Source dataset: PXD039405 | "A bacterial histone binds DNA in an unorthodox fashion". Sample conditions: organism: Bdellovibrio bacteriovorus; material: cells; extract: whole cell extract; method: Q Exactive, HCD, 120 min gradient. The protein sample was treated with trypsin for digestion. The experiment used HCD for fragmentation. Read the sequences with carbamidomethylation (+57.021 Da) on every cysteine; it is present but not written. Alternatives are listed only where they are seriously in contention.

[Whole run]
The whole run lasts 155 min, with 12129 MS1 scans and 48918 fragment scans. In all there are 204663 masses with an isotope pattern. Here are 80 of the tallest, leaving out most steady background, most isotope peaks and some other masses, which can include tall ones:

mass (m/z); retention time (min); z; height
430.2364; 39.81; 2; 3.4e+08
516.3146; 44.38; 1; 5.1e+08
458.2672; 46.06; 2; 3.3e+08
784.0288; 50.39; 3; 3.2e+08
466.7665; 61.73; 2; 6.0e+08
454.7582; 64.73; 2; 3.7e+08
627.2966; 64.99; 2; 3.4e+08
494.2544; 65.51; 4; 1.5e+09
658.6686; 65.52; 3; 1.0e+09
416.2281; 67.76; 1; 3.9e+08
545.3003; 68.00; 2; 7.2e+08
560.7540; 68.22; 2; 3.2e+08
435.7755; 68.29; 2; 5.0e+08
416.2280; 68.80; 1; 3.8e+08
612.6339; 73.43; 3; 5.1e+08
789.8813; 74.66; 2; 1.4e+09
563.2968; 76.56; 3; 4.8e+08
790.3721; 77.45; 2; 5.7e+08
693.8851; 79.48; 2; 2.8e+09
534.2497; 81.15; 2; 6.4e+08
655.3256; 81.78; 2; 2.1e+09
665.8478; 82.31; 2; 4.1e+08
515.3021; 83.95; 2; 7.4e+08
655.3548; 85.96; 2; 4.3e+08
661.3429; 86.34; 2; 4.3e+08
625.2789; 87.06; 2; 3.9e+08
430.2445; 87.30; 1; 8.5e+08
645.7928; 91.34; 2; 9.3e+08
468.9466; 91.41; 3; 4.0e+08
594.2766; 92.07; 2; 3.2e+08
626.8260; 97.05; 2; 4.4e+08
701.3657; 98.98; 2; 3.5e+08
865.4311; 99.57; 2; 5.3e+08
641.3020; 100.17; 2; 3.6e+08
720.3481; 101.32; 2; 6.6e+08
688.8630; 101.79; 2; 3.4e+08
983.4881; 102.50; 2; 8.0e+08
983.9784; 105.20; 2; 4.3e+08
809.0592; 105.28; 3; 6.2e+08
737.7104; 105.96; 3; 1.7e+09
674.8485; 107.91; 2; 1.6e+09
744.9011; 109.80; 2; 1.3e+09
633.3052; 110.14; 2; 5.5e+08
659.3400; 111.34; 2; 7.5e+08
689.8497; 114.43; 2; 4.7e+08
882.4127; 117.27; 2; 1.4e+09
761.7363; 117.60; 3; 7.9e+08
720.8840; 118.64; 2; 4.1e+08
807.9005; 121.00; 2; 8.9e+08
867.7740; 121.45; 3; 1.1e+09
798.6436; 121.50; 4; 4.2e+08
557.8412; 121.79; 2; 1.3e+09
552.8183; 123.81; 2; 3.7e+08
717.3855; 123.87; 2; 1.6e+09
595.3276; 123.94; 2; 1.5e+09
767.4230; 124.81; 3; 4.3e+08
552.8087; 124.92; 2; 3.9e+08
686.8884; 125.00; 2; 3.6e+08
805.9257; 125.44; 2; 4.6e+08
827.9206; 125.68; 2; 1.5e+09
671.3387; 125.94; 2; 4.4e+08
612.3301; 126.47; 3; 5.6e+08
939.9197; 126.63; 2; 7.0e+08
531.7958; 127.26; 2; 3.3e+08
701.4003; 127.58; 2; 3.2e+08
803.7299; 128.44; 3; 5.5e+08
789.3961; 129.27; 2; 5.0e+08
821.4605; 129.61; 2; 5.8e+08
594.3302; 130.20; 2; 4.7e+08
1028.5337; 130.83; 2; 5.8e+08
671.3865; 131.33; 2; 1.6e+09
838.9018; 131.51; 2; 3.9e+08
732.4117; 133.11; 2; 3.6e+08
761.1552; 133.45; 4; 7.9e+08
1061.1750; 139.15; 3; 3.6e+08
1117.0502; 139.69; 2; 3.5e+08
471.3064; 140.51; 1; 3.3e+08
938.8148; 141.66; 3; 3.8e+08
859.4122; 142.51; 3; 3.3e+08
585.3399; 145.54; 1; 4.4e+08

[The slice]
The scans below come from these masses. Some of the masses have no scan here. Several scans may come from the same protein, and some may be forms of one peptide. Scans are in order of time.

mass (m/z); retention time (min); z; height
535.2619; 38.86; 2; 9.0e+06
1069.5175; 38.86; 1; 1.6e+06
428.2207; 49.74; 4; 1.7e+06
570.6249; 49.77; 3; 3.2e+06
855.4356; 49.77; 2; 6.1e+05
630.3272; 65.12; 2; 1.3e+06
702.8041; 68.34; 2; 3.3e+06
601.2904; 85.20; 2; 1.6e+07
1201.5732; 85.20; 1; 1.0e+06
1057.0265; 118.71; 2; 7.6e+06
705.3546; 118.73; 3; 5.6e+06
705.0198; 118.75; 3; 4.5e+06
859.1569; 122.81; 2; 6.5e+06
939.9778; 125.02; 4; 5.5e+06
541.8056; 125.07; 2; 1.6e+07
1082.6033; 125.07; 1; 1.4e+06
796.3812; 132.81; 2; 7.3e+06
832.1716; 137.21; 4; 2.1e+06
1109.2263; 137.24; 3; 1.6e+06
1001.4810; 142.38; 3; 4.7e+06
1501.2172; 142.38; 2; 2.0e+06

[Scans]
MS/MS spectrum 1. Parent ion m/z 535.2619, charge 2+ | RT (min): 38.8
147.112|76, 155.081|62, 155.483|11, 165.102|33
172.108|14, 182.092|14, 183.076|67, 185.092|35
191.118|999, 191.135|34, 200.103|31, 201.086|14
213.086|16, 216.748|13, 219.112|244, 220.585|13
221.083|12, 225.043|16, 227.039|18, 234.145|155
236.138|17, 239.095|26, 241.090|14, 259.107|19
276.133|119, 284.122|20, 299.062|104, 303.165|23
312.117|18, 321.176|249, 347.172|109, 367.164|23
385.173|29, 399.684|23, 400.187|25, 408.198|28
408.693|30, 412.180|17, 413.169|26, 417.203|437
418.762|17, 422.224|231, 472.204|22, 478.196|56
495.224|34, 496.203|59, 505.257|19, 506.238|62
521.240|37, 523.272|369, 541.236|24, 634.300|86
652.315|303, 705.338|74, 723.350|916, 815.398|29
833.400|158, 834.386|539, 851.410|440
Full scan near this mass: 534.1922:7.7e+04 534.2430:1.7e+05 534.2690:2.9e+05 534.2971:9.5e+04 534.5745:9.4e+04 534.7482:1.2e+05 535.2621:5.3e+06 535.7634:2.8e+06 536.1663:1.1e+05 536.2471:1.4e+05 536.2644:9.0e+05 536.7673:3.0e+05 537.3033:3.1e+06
Possible peptides:
1) AFQAETTSSK (confidence 99%)
From: Leucine--tRNA ligase (leuS, Q6MQU3)
Marked peaks: 147.112 (y1) | 172.108 (internal QA-CO) | 183.076 (internal AE-H2O) | 191.118 (a2) | 200.103 (internal QA) | 201.086 (internal AE) | 219.112 (b2) | 234.145 (y2) | 276.133 (internal FQ) | 303.165 (y3-H2O) | 321.176 (y3) | 347.172 (b3) | 417.203 (y8-H2O²⁺) | 422.224 (y4) | 505.257 (y5-H2O) | 523.272 (y5) | 634.300 (y6-H2O) | 652.315 (y6) | 705.338 (y7-H2O) | 723.350 (y7) | 833.400 (y8-H2O) | 834.386 (y8-NH3) | 851.410 (y8)

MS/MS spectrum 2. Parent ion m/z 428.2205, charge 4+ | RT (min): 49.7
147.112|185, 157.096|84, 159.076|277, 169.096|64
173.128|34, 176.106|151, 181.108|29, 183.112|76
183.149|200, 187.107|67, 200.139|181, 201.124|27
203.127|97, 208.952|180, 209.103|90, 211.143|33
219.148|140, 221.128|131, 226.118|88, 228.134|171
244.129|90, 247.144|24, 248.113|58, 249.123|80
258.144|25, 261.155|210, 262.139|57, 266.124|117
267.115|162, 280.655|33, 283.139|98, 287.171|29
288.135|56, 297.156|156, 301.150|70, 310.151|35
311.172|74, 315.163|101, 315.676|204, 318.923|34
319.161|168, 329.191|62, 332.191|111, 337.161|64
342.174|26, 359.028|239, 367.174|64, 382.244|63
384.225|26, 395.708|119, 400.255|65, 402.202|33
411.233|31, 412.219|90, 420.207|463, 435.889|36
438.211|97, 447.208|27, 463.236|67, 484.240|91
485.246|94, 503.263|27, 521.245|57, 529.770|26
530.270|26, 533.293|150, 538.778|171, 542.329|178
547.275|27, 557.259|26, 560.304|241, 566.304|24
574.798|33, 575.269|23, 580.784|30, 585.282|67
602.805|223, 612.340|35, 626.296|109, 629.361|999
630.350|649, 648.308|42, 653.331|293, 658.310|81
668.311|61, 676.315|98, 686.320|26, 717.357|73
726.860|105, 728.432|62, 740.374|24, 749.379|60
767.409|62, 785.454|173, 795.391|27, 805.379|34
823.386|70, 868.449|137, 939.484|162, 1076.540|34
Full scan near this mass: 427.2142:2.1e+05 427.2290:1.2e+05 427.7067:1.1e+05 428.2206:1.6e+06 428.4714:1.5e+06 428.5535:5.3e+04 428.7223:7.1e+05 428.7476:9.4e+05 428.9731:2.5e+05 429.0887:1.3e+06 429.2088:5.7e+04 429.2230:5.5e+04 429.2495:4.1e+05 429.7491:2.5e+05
Possible peptides:
1) TGVFTGAHATHPITGDK (confidence 99%)
From: Leucine--tRNA ligase (leuS, Q6MQU3)
Marked peaks: 147.112 (y1) | 159.076 (b2) | 244.129 (y2-H2O) | 258.144 (b3) | 262.139 (y2) | 266.124 (internal GAH) | 301.150 (y3-H2O) | 310.151 (internal HAT) | 315.676 (y6²⁺) | 319.161 (y3) | 337.161 (internal GAHA) | 367.174 (internal TGAH) | 402.202 (y12³⁺) | 420.207 (y4) | 435.889 (y13³⁺) | 447.208 (internal HATH) | 463.236 (b10-H2O²⁺) | 484.240 (internal PITGD) | 529.770 (y10-H2O²⁺) | 530.270 (y10-NH3²⁺) | 533.293 (y5) | 538.778 (y10²⁺) | 602.805 (y12²⁺) | 612.340 (y6-H2O) | 630.350 (y6) | 653.331 (y13²⁺) | 726.860 (y14²⁺) | 767.409 (y7) | 868.449 (y8) | 939.484 (y9) | 1076.540 (y10)

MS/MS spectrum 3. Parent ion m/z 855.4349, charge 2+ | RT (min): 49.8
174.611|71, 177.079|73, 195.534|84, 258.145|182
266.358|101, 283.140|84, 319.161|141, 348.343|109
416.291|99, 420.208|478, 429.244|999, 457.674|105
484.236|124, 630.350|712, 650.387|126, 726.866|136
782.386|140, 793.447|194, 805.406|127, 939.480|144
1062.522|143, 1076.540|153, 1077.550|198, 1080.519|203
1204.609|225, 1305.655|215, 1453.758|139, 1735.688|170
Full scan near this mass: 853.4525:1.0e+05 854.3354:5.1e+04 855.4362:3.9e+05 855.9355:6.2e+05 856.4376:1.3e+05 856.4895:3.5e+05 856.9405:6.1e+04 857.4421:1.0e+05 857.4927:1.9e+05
Same neutral mass as scan 2, in a different charge state and at about the same time. Shared peaks include that scan's b3, y3, y4, y6, y9, y10 and y14²⁺.
Possible peptides:
1) TGVFTGAHATHPITGDK (confidence 99%)
From: Leucine--tRNA ligase (leuS, Q6MQU3)
Marked peaks: 258.145 (b3) | 319.161 (y3) | 420.208 (y4) | 630.350 (y6) | 726.866 (y14²⁺) | 782.386 (b16²⁺) | 939.480 (y9) | 1062.522 (b11-H2O) | 1076.540 (y10) | 1077.550 (y10 M+1) | 1080.519 (b11) | 1204.609 (y12) | 1305.655 (y13)

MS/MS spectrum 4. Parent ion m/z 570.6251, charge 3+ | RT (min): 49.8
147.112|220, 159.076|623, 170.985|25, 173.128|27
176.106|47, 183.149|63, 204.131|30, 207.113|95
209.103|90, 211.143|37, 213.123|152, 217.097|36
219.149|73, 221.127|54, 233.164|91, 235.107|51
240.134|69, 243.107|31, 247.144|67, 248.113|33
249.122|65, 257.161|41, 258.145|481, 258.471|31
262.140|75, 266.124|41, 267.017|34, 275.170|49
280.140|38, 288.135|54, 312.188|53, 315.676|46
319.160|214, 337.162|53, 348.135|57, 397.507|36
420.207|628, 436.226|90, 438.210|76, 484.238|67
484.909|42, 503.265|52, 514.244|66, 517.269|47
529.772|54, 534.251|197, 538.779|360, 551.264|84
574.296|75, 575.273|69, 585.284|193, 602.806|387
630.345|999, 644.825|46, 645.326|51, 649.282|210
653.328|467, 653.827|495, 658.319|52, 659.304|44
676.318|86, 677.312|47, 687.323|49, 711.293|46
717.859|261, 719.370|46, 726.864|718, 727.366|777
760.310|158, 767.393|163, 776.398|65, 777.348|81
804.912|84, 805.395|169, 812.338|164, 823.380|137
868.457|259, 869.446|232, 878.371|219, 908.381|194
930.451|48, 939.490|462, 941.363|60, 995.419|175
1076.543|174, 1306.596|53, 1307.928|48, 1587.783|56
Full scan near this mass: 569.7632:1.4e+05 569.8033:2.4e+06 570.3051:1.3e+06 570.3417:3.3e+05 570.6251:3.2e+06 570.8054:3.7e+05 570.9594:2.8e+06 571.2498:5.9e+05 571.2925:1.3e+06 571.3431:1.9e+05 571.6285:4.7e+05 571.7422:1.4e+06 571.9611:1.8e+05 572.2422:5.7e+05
The same neutral mass as scan 2, in a different charge state and at about the same time. The peaks in common include scan 2's y6²⁺, y8, y9, y10, y10²⁺, y12²⁺, y13²⁺ and y14²⁺.
Possible peptides:
1) TGVFTGAHATHPITGDK (confidence 99%)
From: Leucine--tRNA ligase (leuS, Q6MQU3)
Marked peaks: 147.112 (y1) | 159.076 (b2) | 183.149 (internal PI-CO) | 209.103 (internal AH) | 211.143 (internal PI) | 219.149 (internal VF-CO) | 221.127 (internal FT-CO) | 240.134 (b3-H2O) | 247.144 (internal VF) | 249.122 (internal FT) | 258.145 (b3) | 262.140 (y2) | 266.124 (internal GAH) | 280.140 (internal AHA) | 315.676 (y6²⁺) | 319.160 (y3) | 337.162 (internal GAHA) | 420.207 (y4) | 484.238 (internal PITGD) | 484.909 (y14³⁺) | 529.772 (y10-H2O²⁺) | 538.779 (y10²⁺) | 574.296 (y11²⁺) | 602.806 (y12²⁺) | 630.345 (y6) | 653.328 (y13²⁺) | 653.827 (y13²⁺ M+1) | 717.859 (y14-H2O²⁺) | 726.864 (y14²⁺) | 727.366 (y14²⁺ M+1) | 776.398 (y15²⁺) | 804.912 (y16²⁺) | 868.457 (y8) | 939.490 (y9) | 1076.543 (y10)

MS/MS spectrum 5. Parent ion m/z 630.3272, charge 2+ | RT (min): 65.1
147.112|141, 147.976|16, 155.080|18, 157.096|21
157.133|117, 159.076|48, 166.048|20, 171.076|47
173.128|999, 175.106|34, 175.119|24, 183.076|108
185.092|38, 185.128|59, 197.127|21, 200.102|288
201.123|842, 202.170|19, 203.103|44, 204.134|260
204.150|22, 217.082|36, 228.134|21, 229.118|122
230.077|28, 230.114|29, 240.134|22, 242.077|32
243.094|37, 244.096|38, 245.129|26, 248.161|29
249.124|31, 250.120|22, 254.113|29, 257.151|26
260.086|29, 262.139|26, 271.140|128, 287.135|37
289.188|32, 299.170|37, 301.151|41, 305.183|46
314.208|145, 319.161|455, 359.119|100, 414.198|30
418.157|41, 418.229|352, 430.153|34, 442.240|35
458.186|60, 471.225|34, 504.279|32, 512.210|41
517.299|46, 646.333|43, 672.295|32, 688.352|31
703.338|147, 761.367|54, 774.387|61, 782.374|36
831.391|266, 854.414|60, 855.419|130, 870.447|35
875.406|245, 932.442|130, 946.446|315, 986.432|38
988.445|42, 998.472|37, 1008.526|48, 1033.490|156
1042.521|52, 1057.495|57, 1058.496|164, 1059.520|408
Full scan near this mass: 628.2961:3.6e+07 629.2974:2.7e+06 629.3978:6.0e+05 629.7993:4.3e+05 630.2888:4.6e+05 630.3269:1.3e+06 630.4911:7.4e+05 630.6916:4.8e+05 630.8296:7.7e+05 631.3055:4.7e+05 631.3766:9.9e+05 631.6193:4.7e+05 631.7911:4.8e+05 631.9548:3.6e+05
Possible peptides:
1) TVLANDEVVDGK (confidence 99%)
From: Leucine--tRNA ligase (leuS, Q6MQU3)
Marked peaks: 147.112 (y1) | 157.133 (internal LA-CO) | 173.128 (a2) | 185.128 (internal LA) | 201.123 (b2) | 204.134 (y2) | 230.077 (internal ND) | 299.170 (internal LAN) | 301.151 (y3-H2O) | 314.208 (b3) | 319.161 (y3) | 359.119 (internal NDE) | 414.198 (internal LAND) | 418.229 (y4) | 430.153 (internal ANDE) | 458.186 (internal NDEV) | 517.299 (y5) | 646.333 (y6) | 761.367 (y7) | 875.406 (y8) | 946.446 (y9) | 1059.520 (y10)
Likely interfering peptide: DITTGAGNDIER, 2+, precursor 631.30. Ions: 175.119 (y1) | 229.118 (b2) | 703.338 (y6) | 831.391 (y8) | 932.442 (y9) | 1033.490 (y10)

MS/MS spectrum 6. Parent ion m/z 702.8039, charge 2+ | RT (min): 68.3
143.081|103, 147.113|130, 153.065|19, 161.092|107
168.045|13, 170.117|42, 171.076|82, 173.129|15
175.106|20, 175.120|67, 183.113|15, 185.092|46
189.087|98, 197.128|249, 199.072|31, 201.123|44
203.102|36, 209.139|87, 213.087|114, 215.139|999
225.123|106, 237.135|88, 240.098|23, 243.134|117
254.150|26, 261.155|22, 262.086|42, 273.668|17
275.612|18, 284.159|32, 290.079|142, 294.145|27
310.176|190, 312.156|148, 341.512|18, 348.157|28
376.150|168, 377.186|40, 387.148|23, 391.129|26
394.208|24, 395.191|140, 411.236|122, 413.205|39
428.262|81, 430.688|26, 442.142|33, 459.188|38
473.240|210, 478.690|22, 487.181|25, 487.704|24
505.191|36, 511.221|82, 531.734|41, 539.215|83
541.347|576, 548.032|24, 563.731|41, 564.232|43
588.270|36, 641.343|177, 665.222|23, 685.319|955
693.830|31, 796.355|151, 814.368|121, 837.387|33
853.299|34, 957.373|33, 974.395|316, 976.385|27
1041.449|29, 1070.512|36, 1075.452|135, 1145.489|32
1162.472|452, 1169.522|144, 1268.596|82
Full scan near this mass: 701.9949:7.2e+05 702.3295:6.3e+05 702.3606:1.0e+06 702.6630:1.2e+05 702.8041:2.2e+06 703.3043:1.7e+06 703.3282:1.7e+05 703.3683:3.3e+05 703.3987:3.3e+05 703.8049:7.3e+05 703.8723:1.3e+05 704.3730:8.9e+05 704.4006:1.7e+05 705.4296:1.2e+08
Possible peptides:
1) EISTCEPDYYK (confidence 99%)
From: Leucine--tRNA ligase (leuS, Q6MQU3)
Marked peaks: 147.113 (y1) | 161.092 (internal ST-CO) | 171.076 (internal ST-H2O) | 173.129 (internal IS-CO) | 183.113 (internal IS-H2O) | 185.092 (internal PD-CO) | 189.087 (internal ST) | 201.123 (internal IS) | 213.087 (internal PD) | 215.139 (a2) | 225.123 (b2-H2O) | 243.134 (b2) | 262.086 (internal TC) | 290.079 (internal CE) | 310.176 (y2) | 312.156 (b3-H2O) | 376.150 (internal PDY) | 391.129 (internal TCE) | 413.205 (b4-H2O) | 473.240 (y3) | 478.690 (y7-H2O²⁺) | 487.704 (y7²⁺) | 505.191 (internal EPDY) | 539.215 (internal PDYY) | 588.270 (y4) | 685.319 (y5) | 796.355 (y6-H2O) | 814.368 (y6) | 957.373 (y7-NH3) | 974.395 (y7) | 1075.452 (y8) | 1162.472 (y9)

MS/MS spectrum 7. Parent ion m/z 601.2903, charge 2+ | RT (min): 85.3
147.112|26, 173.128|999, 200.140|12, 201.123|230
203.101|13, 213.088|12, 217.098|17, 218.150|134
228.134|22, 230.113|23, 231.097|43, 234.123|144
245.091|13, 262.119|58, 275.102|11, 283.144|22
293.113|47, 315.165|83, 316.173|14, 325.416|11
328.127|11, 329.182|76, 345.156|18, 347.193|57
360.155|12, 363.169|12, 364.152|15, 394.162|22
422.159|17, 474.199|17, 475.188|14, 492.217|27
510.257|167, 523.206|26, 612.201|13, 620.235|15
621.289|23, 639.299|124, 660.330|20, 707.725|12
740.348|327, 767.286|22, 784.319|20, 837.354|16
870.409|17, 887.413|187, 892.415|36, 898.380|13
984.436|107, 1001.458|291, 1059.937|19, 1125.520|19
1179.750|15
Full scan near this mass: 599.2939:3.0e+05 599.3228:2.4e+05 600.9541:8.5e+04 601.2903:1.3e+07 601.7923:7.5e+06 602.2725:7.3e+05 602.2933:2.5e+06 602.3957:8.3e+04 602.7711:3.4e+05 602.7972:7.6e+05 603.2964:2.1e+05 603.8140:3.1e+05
Possible peptides:
1) SLNFTEYEAK (confidence 99%)
From: Leucine--tRNA ligase (leuS, Q6MQU3)
Marked peaks: 147.112 (y1) | 173.128 (a2) | 200.140 (y2-H2O) | 201.123 (b2) | 203.101 (internal TE-CO) | 213.088 (internal TE-H2O) | 218.150 (y2) | 228.134 (internal LN) | 231.097 (internal TE) | 234.123 (internal NF-CO) | 262.119 (internal NF) | 275.102 (internal EY-H2O) | 293.113 (internal EY) | 315.165 (b3) | 329.182 (y3-H2O) | 345.156 (internal NFT-H2O) | 347.193 (y3) | 363.169 (internal NFT) | 364.152 (internal YEA) | 394.162 (internal TEY) | 422.159 (internal EYE) | 510.257 (y4) | 523.206 (internal TEYE) | 621.289 (y5-H2O) | 639.299 (y5) | 740.348 (y6) | 887.413 (y7) | 984.436 (b8) | 1001.458 (y8)

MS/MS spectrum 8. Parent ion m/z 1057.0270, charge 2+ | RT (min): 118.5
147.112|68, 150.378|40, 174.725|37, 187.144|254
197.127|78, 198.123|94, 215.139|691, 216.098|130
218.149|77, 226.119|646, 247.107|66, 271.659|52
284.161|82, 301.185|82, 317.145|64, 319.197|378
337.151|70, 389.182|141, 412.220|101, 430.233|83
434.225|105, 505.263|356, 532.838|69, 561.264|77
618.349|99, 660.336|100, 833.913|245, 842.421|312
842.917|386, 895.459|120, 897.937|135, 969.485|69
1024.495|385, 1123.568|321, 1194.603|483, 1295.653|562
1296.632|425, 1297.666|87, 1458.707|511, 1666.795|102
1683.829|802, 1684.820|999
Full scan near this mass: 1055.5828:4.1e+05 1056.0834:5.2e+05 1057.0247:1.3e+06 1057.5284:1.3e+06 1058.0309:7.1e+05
Possible peptides:
1) ITSQPQYTAVENYIADTAK (confidence 99%)
From: Leucine--tRNA ligase (leuS, Q6MQU3)
Marked peaks: 147.112 (y1) | 187.144 (a2) | 197.127 (b2-H2O) | 198.123 (internal QP-CO) | 215.139 (b2) | 216.098 (internal SQ) | 218.149 (y2) | 226.119 (internal QP) | 284.161 (b3-H2O) | 301.185 (y3-H2O) | 317.145 (internal TSQ) | 319.197 (y3) | 389.182 (internal PQY) | 412.220 (b4-H2O) | 430.233 (b4) | 434.225 (y4) | 505.263 (y5) | 618.349 (y6) | 660.336 (internal PQYTAV) | 833.913 (y15-NH3²⁺) | 842.421 (y15²⁺) | 842.917 (y15²⁺ M+1) | 895.459 (y8) | 897.937 (y16-NH3²⁺) | 1024.495 (y9) | 1123.568 (y10) | 1194.603 (y11) | 1295.653 (y12) | 1458.707 (y13) | 1666.795 (y15-NH3) | 1683.829 (y15) | 1684.820 (y15 M+1)

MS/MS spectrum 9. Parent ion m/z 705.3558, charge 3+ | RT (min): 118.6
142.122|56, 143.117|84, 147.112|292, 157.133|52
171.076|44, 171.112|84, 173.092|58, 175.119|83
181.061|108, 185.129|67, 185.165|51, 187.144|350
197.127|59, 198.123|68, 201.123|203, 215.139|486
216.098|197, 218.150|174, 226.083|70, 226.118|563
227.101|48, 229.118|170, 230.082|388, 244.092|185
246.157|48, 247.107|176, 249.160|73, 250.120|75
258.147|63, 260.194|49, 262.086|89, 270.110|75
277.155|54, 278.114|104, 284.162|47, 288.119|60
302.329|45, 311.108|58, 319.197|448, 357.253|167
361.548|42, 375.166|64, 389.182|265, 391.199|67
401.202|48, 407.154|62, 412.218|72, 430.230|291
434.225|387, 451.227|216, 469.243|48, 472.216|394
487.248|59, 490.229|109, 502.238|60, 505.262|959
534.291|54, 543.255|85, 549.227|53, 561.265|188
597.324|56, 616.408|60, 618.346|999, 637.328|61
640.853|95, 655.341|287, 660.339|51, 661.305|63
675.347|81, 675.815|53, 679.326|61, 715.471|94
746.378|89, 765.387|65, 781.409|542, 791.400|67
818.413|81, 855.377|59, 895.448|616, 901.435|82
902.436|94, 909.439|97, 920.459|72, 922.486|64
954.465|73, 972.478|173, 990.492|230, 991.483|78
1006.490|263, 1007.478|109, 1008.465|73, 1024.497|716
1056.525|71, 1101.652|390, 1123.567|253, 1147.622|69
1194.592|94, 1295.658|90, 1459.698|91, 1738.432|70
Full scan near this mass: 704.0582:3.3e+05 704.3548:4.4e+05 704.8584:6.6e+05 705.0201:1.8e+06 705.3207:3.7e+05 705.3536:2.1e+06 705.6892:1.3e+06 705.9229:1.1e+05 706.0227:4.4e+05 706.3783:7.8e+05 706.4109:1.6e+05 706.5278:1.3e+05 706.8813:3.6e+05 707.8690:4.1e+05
Possible peptides:
1) ITSQPQYTAVENYIADTAK with an M+1 precursor (confidence 99%)
From: Leucine--tRNA ligase (leuS, Q6MQU3)
Marked peaks: 143.117 (internal AV-CO) | 147.112 (y1) | 157.133 (internal IA-CO) | 171.112 (internal AV) | 173.092 (internal TA) | 185.129 (internal IA) | 187.144 (a2) | 197.127 (b2-H2O) | 198.123 (internal QP-CO) | 201.123 (y2-NH3) | 215.139 (b2) | 216.098 (internal SQ) | 218.150 (y2) | 226.083 (internal EN-H2O) | 226.118 (internal QP) | 229.118 (internal VE) | 244.092 (internal EN) | 249.160 (internal YI-CO) | 250.120 (internal NY-CO) | 270.110 (internal ADT-H2O) | 277.155 (internal YI) | 278.114 (internal NY) | 284.162 (b3-H2O) | 288.119 (internal ADT) | 319.197 (y3) | 389.182 (internal PQY) | 391.199 (internal NYI) | 401.202 (internal TAVE) | 407.154 (internal ENY) | 412.218 (b4-H2O) | 430.230 (b4) | 434.225 (y4) | 487.248 (y5-H2O) | 490.229 (internal PQYT) | 505.262 (y5) | 561.265 (internal PQYTA) | 618.346 (y6) | 637.328 (b6-H2O) | 655.341 (b6) | 660.339 (internal PQYTAV) | 781.409 (y7) | 818.413 (b7) | 895.448 (y8) | 901.435 (b8-H2O) | 902.436 (b8-H2O M+1) | 972.478 (b9-H2O) | 990.492 (b9) | 991.483 (y18-H2O²⁺) | 1006.490 (y9-H2O) | 1007.478 (y9-NH3) | 1024.497 (y9) | 1123.567 (y10) | 1194.592 (y11) | 1295.658 (y12)

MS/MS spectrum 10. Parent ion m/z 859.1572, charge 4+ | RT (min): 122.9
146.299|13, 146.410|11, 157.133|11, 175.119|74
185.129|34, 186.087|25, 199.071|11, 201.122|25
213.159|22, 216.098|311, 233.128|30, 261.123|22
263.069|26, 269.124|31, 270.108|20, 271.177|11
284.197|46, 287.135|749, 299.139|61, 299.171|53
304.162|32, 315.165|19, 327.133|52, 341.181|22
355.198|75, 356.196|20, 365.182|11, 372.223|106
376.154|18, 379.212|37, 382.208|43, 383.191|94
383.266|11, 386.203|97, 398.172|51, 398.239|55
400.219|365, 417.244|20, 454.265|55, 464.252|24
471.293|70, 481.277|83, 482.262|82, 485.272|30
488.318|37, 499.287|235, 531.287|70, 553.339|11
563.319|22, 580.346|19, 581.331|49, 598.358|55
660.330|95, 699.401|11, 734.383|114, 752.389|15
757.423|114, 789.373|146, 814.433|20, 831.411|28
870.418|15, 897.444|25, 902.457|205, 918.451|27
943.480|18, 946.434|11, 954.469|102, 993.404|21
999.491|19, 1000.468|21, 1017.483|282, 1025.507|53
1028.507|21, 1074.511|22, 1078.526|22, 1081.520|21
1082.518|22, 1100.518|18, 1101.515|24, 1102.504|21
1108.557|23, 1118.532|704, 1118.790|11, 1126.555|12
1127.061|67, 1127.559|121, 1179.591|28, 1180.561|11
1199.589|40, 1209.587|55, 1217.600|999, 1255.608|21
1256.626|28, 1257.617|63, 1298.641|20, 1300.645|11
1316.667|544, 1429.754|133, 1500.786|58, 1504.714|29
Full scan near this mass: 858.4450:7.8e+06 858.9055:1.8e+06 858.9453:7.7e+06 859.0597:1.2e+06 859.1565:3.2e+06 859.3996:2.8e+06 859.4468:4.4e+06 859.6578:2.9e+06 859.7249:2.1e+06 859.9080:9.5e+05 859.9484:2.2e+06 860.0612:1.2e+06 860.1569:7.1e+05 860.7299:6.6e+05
Possible peptides:
1) YYALDM[Oxidation]FPYPSASGLHVGHMASYTPGDIISR with an M+1 precursor (confidence 90%)
From: Leucine--tRNA ligase (leuS, Q6MQU3)
Marked peaks: 175.119 (y1) | 299.139 (a2) | 327.133 (b2) | 379.212 (y7²⁺) | 398.172 (b3) | 471.293 (y4-NH3) | 488.318 (y4) | 757.423 (y7) | 918.451 (y17-H2O²⁺) | 999.491 (y19²⁺) | 1078.526 (y21²⁺) | 1108.557 (y10) | 1118.532 (y22-NH3²⁺) | 1127.061 (y22²⁺) | 1127.559 (y22²⁺ M+1) | 1179.591 (y11) | 1199.589 (y23-H2O²⁺) | 1504.714 (y14)

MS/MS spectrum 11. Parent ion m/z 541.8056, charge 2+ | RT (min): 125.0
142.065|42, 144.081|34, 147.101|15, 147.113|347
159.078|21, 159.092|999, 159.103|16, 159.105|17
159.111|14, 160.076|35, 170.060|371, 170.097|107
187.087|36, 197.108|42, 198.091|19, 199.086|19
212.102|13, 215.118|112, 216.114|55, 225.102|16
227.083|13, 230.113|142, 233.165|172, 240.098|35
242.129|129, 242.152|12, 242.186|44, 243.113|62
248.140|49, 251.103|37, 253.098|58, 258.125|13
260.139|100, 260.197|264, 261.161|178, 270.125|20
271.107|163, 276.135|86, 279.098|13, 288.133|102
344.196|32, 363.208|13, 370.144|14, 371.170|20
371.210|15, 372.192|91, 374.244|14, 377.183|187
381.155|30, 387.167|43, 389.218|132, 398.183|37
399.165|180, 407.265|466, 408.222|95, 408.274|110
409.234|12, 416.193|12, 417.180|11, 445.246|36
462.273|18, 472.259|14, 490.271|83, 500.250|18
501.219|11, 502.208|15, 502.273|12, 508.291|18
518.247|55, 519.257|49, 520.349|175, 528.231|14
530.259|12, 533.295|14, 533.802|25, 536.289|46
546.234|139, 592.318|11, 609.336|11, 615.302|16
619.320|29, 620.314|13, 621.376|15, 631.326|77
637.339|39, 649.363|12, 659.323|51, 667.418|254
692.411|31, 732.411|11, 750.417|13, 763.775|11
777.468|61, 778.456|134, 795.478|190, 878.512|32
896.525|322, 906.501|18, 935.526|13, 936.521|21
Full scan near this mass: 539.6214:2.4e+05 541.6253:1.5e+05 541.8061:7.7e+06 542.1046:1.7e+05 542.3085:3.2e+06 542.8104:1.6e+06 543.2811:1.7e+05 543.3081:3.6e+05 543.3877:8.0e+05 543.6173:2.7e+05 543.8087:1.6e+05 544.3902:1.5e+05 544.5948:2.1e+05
Possible peptides:
1) WTQFIFLK (confidence 99%)
From: Leucine--tRNA ligase (leuS, Q6MQU3)
Marked peaks: 147.113 (y1) | 159.092 (imm(W)) | 212.102 (internal TQ-H2O) | 230.113 (internal TQ) | 233.165 (internal FI-CO) | 242.186 (y2-H2O) | 248.140 (internal QF-CO) | 260.139 (a2) | 260.197 (y2) | 261.161 (internal FI) | 270.125 (b2-H2O) | 276.135 (internal QF) | 288.133 (b2) | 374.244 (internal IFL) | 377.183 (internal TQF) | 389.218 (internal QFI) | 398.183 (b3-H2O) | 399.165 (b3-NH3) | 407.265 (y3) | 416.193 (b3) | 520.349 (y4) | 533.295 (p-NH3²⁺) | 536.289 (internal QFIF) | 546.234 (b4-NH3) | 659.323 (b5-NH3) | 667.418 (y5) | 778.456 (y6-NH3) | 795.478 (y6) | 878.512 (y7-H2O) | 896.525 (y7)

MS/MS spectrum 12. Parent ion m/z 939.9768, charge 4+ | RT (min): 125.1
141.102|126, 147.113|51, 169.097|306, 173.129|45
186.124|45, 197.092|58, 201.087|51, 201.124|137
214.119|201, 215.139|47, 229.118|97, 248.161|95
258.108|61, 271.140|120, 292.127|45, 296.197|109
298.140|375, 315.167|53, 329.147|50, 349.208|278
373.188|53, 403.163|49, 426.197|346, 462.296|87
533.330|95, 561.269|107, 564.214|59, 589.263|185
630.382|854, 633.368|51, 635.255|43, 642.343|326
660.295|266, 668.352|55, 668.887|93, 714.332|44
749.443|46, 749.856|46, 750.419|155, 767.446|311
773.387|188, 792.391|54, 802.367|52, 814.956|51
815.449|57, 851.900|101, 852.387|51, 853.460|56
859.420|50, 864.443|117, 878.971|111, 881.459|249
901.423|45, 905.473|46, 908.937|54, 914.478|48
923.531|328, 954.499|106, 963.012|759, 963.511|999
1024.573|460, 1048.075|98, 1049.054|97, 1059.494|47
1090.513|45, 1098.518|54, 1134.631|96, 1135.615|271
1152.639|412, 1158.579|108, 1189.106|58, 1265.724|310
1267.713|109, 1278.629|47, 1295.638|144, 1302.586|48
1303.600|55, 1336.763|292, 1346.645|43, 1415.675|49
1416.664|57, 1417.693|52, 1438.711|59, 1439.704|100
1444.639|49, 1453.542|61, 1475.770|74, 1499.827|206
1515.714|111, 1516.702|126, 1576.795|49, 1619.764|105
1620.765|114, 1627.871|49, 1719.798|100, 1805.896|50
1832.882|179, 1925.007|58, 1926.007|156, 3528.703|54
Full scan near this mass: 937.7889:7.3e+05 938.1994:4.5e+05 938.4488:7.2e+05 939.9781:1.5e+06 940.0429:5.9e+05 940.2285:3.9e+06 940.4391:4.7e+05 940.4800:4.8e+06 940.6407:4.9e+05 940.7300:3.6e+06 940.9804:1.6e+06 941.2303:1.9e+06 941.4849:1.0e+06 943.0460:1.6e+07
Possible peptides:
1) VNGFNVLHPMGYDAFGLPAEQYAIQTGVHPAITTK (confidence 99%)
From: Leucine--tRNA ligase (leuS, Q6MQU3)
Marked peaks: 141.102 (internal PA-CO) | 147.113 (y1) | 169.097 (internal PA) | 186.124 (a2) | 197.092 (b2-NH3) | 201.087 (internal AE) | 214.119 (b2) | 215.139 (internal IT) | 248.161 (y2) | 258.108 (internal EQ) | 271.140 (b3) | 292.127 (internal QY) | 298.140 (internal PAE) | 329.147 (internal AEQ) | 349.208 (y3) | 426.197 (internal PAEQ) | 462.296 (y4) | 533.330 (y5) | 564.214 (internal PMGYD) | 589.263 (internal PAEQY) | 630.382 (y6) | 633.368 (y12²⁺) | 635.255 (internal PMGYDA) | 642.343 (y18³⁺) | 660.295 (internal PAEQYA) | 668.887 (y13²⁺) | 714.332 (b13-NH3²⁺) | 750.419 (y14²⁺) | 767.446 (y7) | 851.900 (b16-NH3²⁺) | 864.443 (y24³⁺) | 878.971 (y16²⁺) | 881.459 (b8) | 905.473 (y17-H2O²⁺) | 914.478 (y17²⁺) | 923.531 (y9) | 954.499 (y18-NH3²⁺) | 963.012 (y18²⁺) | 963.511 (y18²⁺ M+1) | 1024.573 (y10) | 1048.075 (y20²⁺) | 1134.631 (y11-H2O) | 1135.615 (y11-NH3) | 1152.639 (y11) | 1265.724 (y12) | 1336.763 (y13) | 1417.693 (b26²⁺) | 1438.711 (y27²⁺) | 1499.827 (y14) | 1515.714 (b14) | 1627.871 (y15) | 1719.798 (b16) | 1805.896 (b34²⁺) | 1832.882 (b17) | 1925.007 (y18)

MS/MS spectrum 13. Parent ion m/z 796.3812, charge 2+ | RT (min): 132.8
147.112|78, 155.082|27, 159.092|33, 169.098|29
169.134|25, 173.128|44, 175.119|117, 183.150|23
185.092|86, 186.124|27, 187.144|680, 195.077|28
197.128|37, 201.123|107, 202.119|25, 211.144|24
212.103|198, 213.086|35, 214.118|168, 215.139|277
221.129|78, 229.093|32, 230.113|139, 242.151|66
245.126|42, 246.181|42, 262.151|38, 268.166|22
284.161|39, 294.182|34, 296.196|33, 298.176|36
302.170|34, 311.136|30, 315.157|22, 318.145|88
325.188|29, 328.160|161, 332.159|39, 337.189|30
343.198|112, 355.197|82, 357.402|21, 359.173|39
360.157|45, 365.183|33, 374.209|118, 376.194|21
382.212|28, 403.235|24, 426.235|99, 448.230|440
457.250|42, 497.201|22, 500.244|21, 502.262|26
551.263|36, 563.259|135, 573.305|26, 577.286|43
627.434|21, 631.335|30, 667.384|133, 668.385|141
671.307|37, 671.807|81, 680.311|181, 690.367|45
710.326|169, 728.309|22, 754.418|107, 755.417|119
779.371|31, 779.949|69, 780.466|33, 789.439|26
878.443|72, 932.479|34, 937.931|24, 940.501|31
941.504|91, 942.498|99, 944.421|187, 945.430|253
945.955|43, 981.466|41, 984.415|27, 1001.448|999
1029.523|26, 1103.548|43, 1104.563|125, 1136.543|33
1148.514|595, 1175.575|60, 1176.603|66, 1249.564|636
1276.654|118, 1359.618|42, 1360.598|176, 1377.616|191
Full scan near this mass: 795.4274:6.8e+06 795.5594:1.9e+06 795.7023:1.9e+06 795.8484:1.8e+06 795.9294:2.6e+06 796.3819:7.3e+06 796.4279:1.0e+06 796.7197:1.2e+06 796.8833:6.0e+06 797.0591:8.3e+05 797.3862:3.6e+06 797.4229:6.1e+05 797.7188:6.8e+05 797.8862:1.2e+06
Possible peptides:
1) TLQTFGFSFDWSR (confidence 99%)
From: Leucine--tRNA ligase (leuS, Q6MQU3)
Marked peaks: 159.092 (imm(W)) | 175.119 (y1) | 187.144 (a2) | 197.128 (b2-H2O) | 202.119 (internal QT-CO) | 212.103 (internal QT-H2O) | 215.139 (b2) | 230.113 (internal QT) | 242.151 (internal LQ) | 245.126 (y2-NH3) | 262.151 (y2) | 325.188 (b3-H2O) | 343.198 (b3) | 426.235 (b4-H2O) | 448.230 (y3) | 497.201 (internal FSFD) | 563.259 (y4) | 573.305 (b5-H2O) | 680.311 (y11-H2O²⁺) | 710.326 (y5) | 944.421 (y7) | 984.415 (y8-NH3) | 1001.448 (y8) | 1148.514 (y9) | 1249.564 (y10) | 1359.618 (y11-H2O) | 1360.598 (y11-NH3) | 1377.616 (y11)

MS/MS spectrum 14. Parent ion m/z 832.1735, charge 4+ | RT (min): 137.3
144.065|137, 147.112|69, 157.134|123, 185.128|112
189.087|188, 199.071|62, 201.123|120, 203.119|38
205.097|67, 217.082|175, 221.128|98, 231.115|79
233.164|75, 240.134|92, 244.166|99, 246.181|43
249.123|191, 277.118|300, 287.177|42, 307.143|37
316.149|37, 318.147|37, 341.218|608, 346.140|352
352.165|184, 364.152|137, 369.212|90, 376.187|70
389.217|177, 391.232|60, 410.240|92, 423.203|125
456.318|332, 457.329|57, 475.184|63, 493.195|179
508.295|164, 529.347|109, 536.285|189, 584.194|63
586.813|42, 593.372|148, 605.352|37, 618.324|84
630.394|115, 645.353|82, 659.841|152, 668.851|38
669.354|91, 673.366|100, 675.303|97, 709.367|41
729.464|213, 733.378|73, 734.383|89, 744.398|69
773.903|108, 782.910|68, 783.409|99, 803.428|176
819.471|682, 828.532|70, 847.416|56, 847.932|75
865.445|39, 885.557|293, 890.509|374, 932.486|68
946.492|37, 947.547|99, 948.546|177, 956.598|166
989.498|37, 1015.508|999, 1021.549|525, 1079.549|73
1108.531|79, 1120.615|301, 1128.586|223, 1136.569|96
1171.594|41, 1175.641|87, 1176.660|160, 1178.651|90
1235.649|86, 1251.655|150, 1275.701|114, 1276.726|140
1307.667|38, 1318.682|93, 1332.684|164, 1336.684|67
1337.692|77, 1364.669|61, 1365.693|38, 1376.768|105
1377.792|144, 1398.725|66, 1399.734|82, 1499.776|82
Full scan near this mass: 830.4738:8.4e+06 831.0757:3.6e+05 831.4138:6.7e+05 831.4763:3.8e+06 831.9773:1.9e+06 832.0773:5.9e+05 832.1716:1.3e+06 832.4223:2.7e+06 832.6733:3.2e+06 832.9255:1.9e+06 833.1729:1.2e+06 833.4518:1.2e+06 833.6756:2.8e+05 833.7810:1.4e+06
Possible peptides:
1) DTFEVFTTRPDTLFGVTFMVMAPEHPLVK (confidence 99%)
From: Leucine--tRNA ligase (leuS, Q6MQU3)
Marked peaks: 147.112 (y1) | 189.087 (a2) | 199.071 (b2-H2O) | 217.082 (b2) | 246.181 (y2) | 346.140 (b3-H2O) | 364.152 (b3) | 376.187 (internal FEV) | 410.240 (y7²⁺) | 456.318 (y4) | 475.184 (b4-H2O) | 493.195 (b4) | 593.372 (y5) | 673.366 (internal PEHPLV) | 819.471 (y7) | 890.509 (y8) | 1021.549 (y9) | 1120.615 (y10) | 1251.655 (y11) | 1398.725 (y12) | 1399.734 (y12 M+1) | 1499.776 (y13)
Likely interfering peptide: AIFGFIPDSDLFPPK, 2+, precursor 832.45. Ions: 185.128 (b2) | 244.166 (y2) | 341.218 (y3) | 389.217 (b4) | 536.285 (b5) | 803.428 (y7) | 1015.508 (y9) | 1128.586 (y10) | 1332.684 (y12)

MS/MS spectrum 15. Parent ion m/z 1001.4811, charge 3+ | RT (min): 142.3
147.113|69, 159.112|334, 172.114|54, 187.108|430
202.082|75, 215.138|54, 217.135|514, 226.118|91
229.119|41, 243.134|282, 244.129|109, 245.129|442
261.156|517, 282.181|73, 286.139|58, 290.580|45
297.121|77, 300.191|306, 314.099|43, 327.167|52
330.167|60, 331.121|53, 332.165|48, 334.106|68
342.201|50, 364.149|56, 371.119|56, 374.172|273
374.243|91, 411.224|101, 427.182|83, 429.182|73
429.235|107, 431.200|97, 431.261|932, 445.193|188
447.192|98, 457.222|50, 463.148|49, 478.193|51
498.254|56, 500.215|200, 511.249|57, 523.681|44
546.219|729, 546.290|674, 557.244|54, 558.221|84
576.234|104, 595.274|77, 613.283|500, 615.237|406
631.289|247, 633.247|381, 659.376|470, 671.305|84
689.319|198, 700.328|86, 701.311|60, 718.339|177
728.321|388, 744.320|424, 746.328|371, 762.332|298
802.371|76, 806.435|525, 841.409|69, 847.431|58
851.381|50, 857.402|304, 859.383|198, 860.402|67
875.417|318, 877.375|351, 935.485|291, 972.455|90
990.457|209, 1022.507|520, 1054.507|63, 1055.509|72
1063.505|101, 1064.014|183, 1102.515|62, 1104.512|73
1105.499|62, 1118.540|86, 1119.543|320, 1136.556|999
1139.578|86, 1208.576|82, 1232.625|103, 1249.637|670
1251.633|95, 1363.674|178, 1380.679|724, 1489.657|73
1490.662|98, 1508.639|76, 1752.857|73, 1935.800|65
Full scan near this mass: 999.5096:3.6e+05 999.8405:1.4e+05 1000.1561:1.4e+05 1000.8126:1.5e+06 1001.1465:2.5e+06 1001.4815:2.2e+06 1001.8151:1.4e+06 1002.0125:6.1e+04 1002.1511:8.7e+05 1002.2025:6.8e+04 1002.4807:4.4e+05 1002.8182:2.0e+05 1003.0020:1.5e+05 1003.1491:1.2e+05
Possible peptides:
1) SVLESDMLPFEGDSIMINSEFLDGLNK with an M+2 precursor (confidence 99%)
From: Leucine--tRNA ligase (leuS, Q6MQU3)
Marked peaks: 147.113 (y1) | 159.112 (a2) | 187.108 (b2) | 202.082 (internal NS) | 215.138 (internal LE-CO) | 217.135 (internal PF-CO) | 229.119 (internal LD) | 243.134 (internal LE) | 244.129 (y2-NH3) | 245.129 (internal PF) | 261.156 (y2) | 282.181 (b3-H2O) | 286.139 (internal LDG) | 300.191 (b3) | 330.167 (internal LES) | 332.165 (internal SIM) | 334.106 (internal SDM) | 342.201 (internal VLE) | 364.149 (internal SEF) | 374.172 (internal PFE) | 374.243 (y3) | 411.224 (b4-H2O) | 429.235 (b4) | 431.261 (y4) | 445.193 (internal LESD) | 447.192 (internal SDML) | 463.148 (internal ESDM) | 478.193 (internal NSEF) | 498.254 (b5-H2O) | 546.219 (internal PFEGD) | 546.290 (y5) | 613.283 (b6-H2O) | 631.289 (b6) | 633.247 (internal PFEGDS) | 659.376 (y6) | 744.320 (b7-H2O) | 762.332 (b7) | 806.435 (y7) | 857.402 (b8-H2O) | 875.417 (b8) | 935.485 (y8) | 972.455 (b9) | 1022.507 (y9) | 1054.507 (y19-H2O²⁺) | 1063.505 (y19²⁺) | 1064.014 (y19²⁺ M+1) | 1118.540 (y10-H2O) | 1119.543 (b10) | 1136.556 (y10) | 1232.625 (y11-NH3) | 1249.637 (y11) | 1363.674 (y12-NH3) | 1380.679 (y12) | 1489.657 (b14-H2O) | 1490.662 (b14-H2O M+1) | 1752.857 (y16)

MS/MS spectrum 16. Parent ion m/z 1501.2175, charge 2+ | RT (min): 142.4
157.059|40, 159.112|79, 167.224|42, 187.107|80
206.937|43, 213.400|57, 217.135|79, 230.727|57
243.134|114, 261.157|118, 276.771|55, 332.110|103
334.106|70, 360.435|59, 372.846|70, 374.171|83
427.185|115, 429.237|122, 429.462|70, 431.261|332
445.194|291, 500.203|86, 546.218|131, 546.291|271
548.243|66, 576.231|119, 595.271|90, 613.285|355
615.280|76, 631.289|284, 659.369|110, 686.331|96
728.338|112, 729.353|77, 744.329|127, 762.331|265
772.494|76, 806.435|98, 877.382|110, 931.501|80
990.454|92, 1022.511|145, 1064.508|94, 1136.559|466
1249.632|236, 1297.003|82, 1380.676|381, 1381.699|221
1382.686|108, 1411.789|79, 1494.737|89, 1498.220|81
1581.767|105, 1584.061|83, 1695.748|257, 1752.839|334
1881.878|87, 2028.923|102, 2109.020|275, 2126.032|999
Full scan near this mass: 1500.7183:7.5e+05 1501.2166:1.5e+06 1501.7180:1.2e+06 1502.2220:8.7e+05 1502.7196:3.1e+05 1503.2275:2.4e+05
Possible peptides:
1) SVLESDMLPFEGDSIMINSEFLDGLNK with an M+1 precursor (confidence 99%)
From: Leucine--tRNA ligase (leuS, Q6MQU3)
Marked peaks: 159.112 (a2) | 187.107 (b2) | 243.134 (internal LE) | 261.157 (y2) | 332.110 (internal ESD) | 334.106 (internal SDM) | 374.171 (internal PFE) | 429.237 (b4) | 431.261 (y4) | 445.194 (internal LESD) | 546.218 (internal PFEGD) | 546.291 (y5) | 613.285 (b6-H2O) | 631.289 (b6) | 659.369 (y6) | 744.329 (b7-H2O) | 762.331 (b7) | 806.435 (y7) | 1022.511 (y9) | 1136.559 (y10) | 1249.632 (y11) | 1380.676 (y12) | 1752.839 (y16) | 1881.878 (y17) | 2028.923 (y18) | 2126.032 (y19)

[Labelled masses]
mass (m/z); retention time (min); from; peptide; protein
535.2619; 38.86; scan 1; AFQAETTSSK; leuS
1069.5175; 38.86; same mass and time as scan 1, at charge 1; AFQAETTSSK; leuS
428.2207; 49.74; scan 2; TGVFTGAHATHPITGDK; leuS
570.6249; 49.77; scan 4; TGVFTGAHATHPITGDK; leuS
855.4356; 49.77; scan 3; TGVFTGAHATHPITGDK; leuS
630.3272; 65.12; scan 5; TVLANDEVVDGK; leuS
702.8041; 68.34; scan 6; EISTCEPDYYK; leuS
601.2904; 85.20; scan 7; SLNFTEYEAK; leuS
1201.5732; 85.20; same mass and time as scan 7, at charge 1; SLNFTEYEAK; leuS
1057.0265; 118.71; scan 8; ITSQPQYTAVENYIADTAK; leuS
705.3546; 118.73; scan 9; ITSQPQYTAVENYIADTAK with an M+1 precursor; leuS
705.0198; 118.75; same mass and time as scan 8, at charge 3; ITSQPQYTAVENYIADTAK; leuS
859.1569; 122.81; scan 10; YYALDM[Oxidation]FPYPSASGLHVGHMASYTPGDIISR with an M+1 precursor; leuS
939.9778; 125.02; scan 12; VNGFNVLHPMGYDAFGLPAEQYAIQTGVHPAITTK; leuS
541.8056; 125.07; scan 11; WTQFIFLK; leuS
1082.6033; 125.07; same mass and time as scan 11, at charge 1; WTQFIFLK; leuS
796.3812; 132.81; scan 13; TLQTFGFSFDWSR; leuS
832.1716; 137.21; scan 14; DTFEVFTTRPDTLFGVTFMVMAPEHPLVK; leuS
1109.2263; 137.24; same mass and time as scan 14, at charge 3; DTFEVFTTRPDTLFGVTFMVMAPEHPLVK; leuS
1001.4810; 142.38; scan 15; SVLESDMLPFEGDSIMINSEFLDGLNK with an M+2 precursor; leuS
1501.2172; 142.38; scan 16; SVLESDMLPFEGDSIMINSEFLDGLNK with an M+1 precursor; leuS

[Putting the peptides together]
- Scans 1, 2, 3, 4, 5, 6, 7, 8, 9, 10, 11, 12, 13, 14, 15 and 16: 12 peptides of Leucine--tRNA ligase (leuS, Q6MQU3). These scans cover residues 2-11, 21-30, 33-63, 67-101, 110-141, 163-174, 239-267, 269-287, 300-316 and 357-383 of its 796 residues.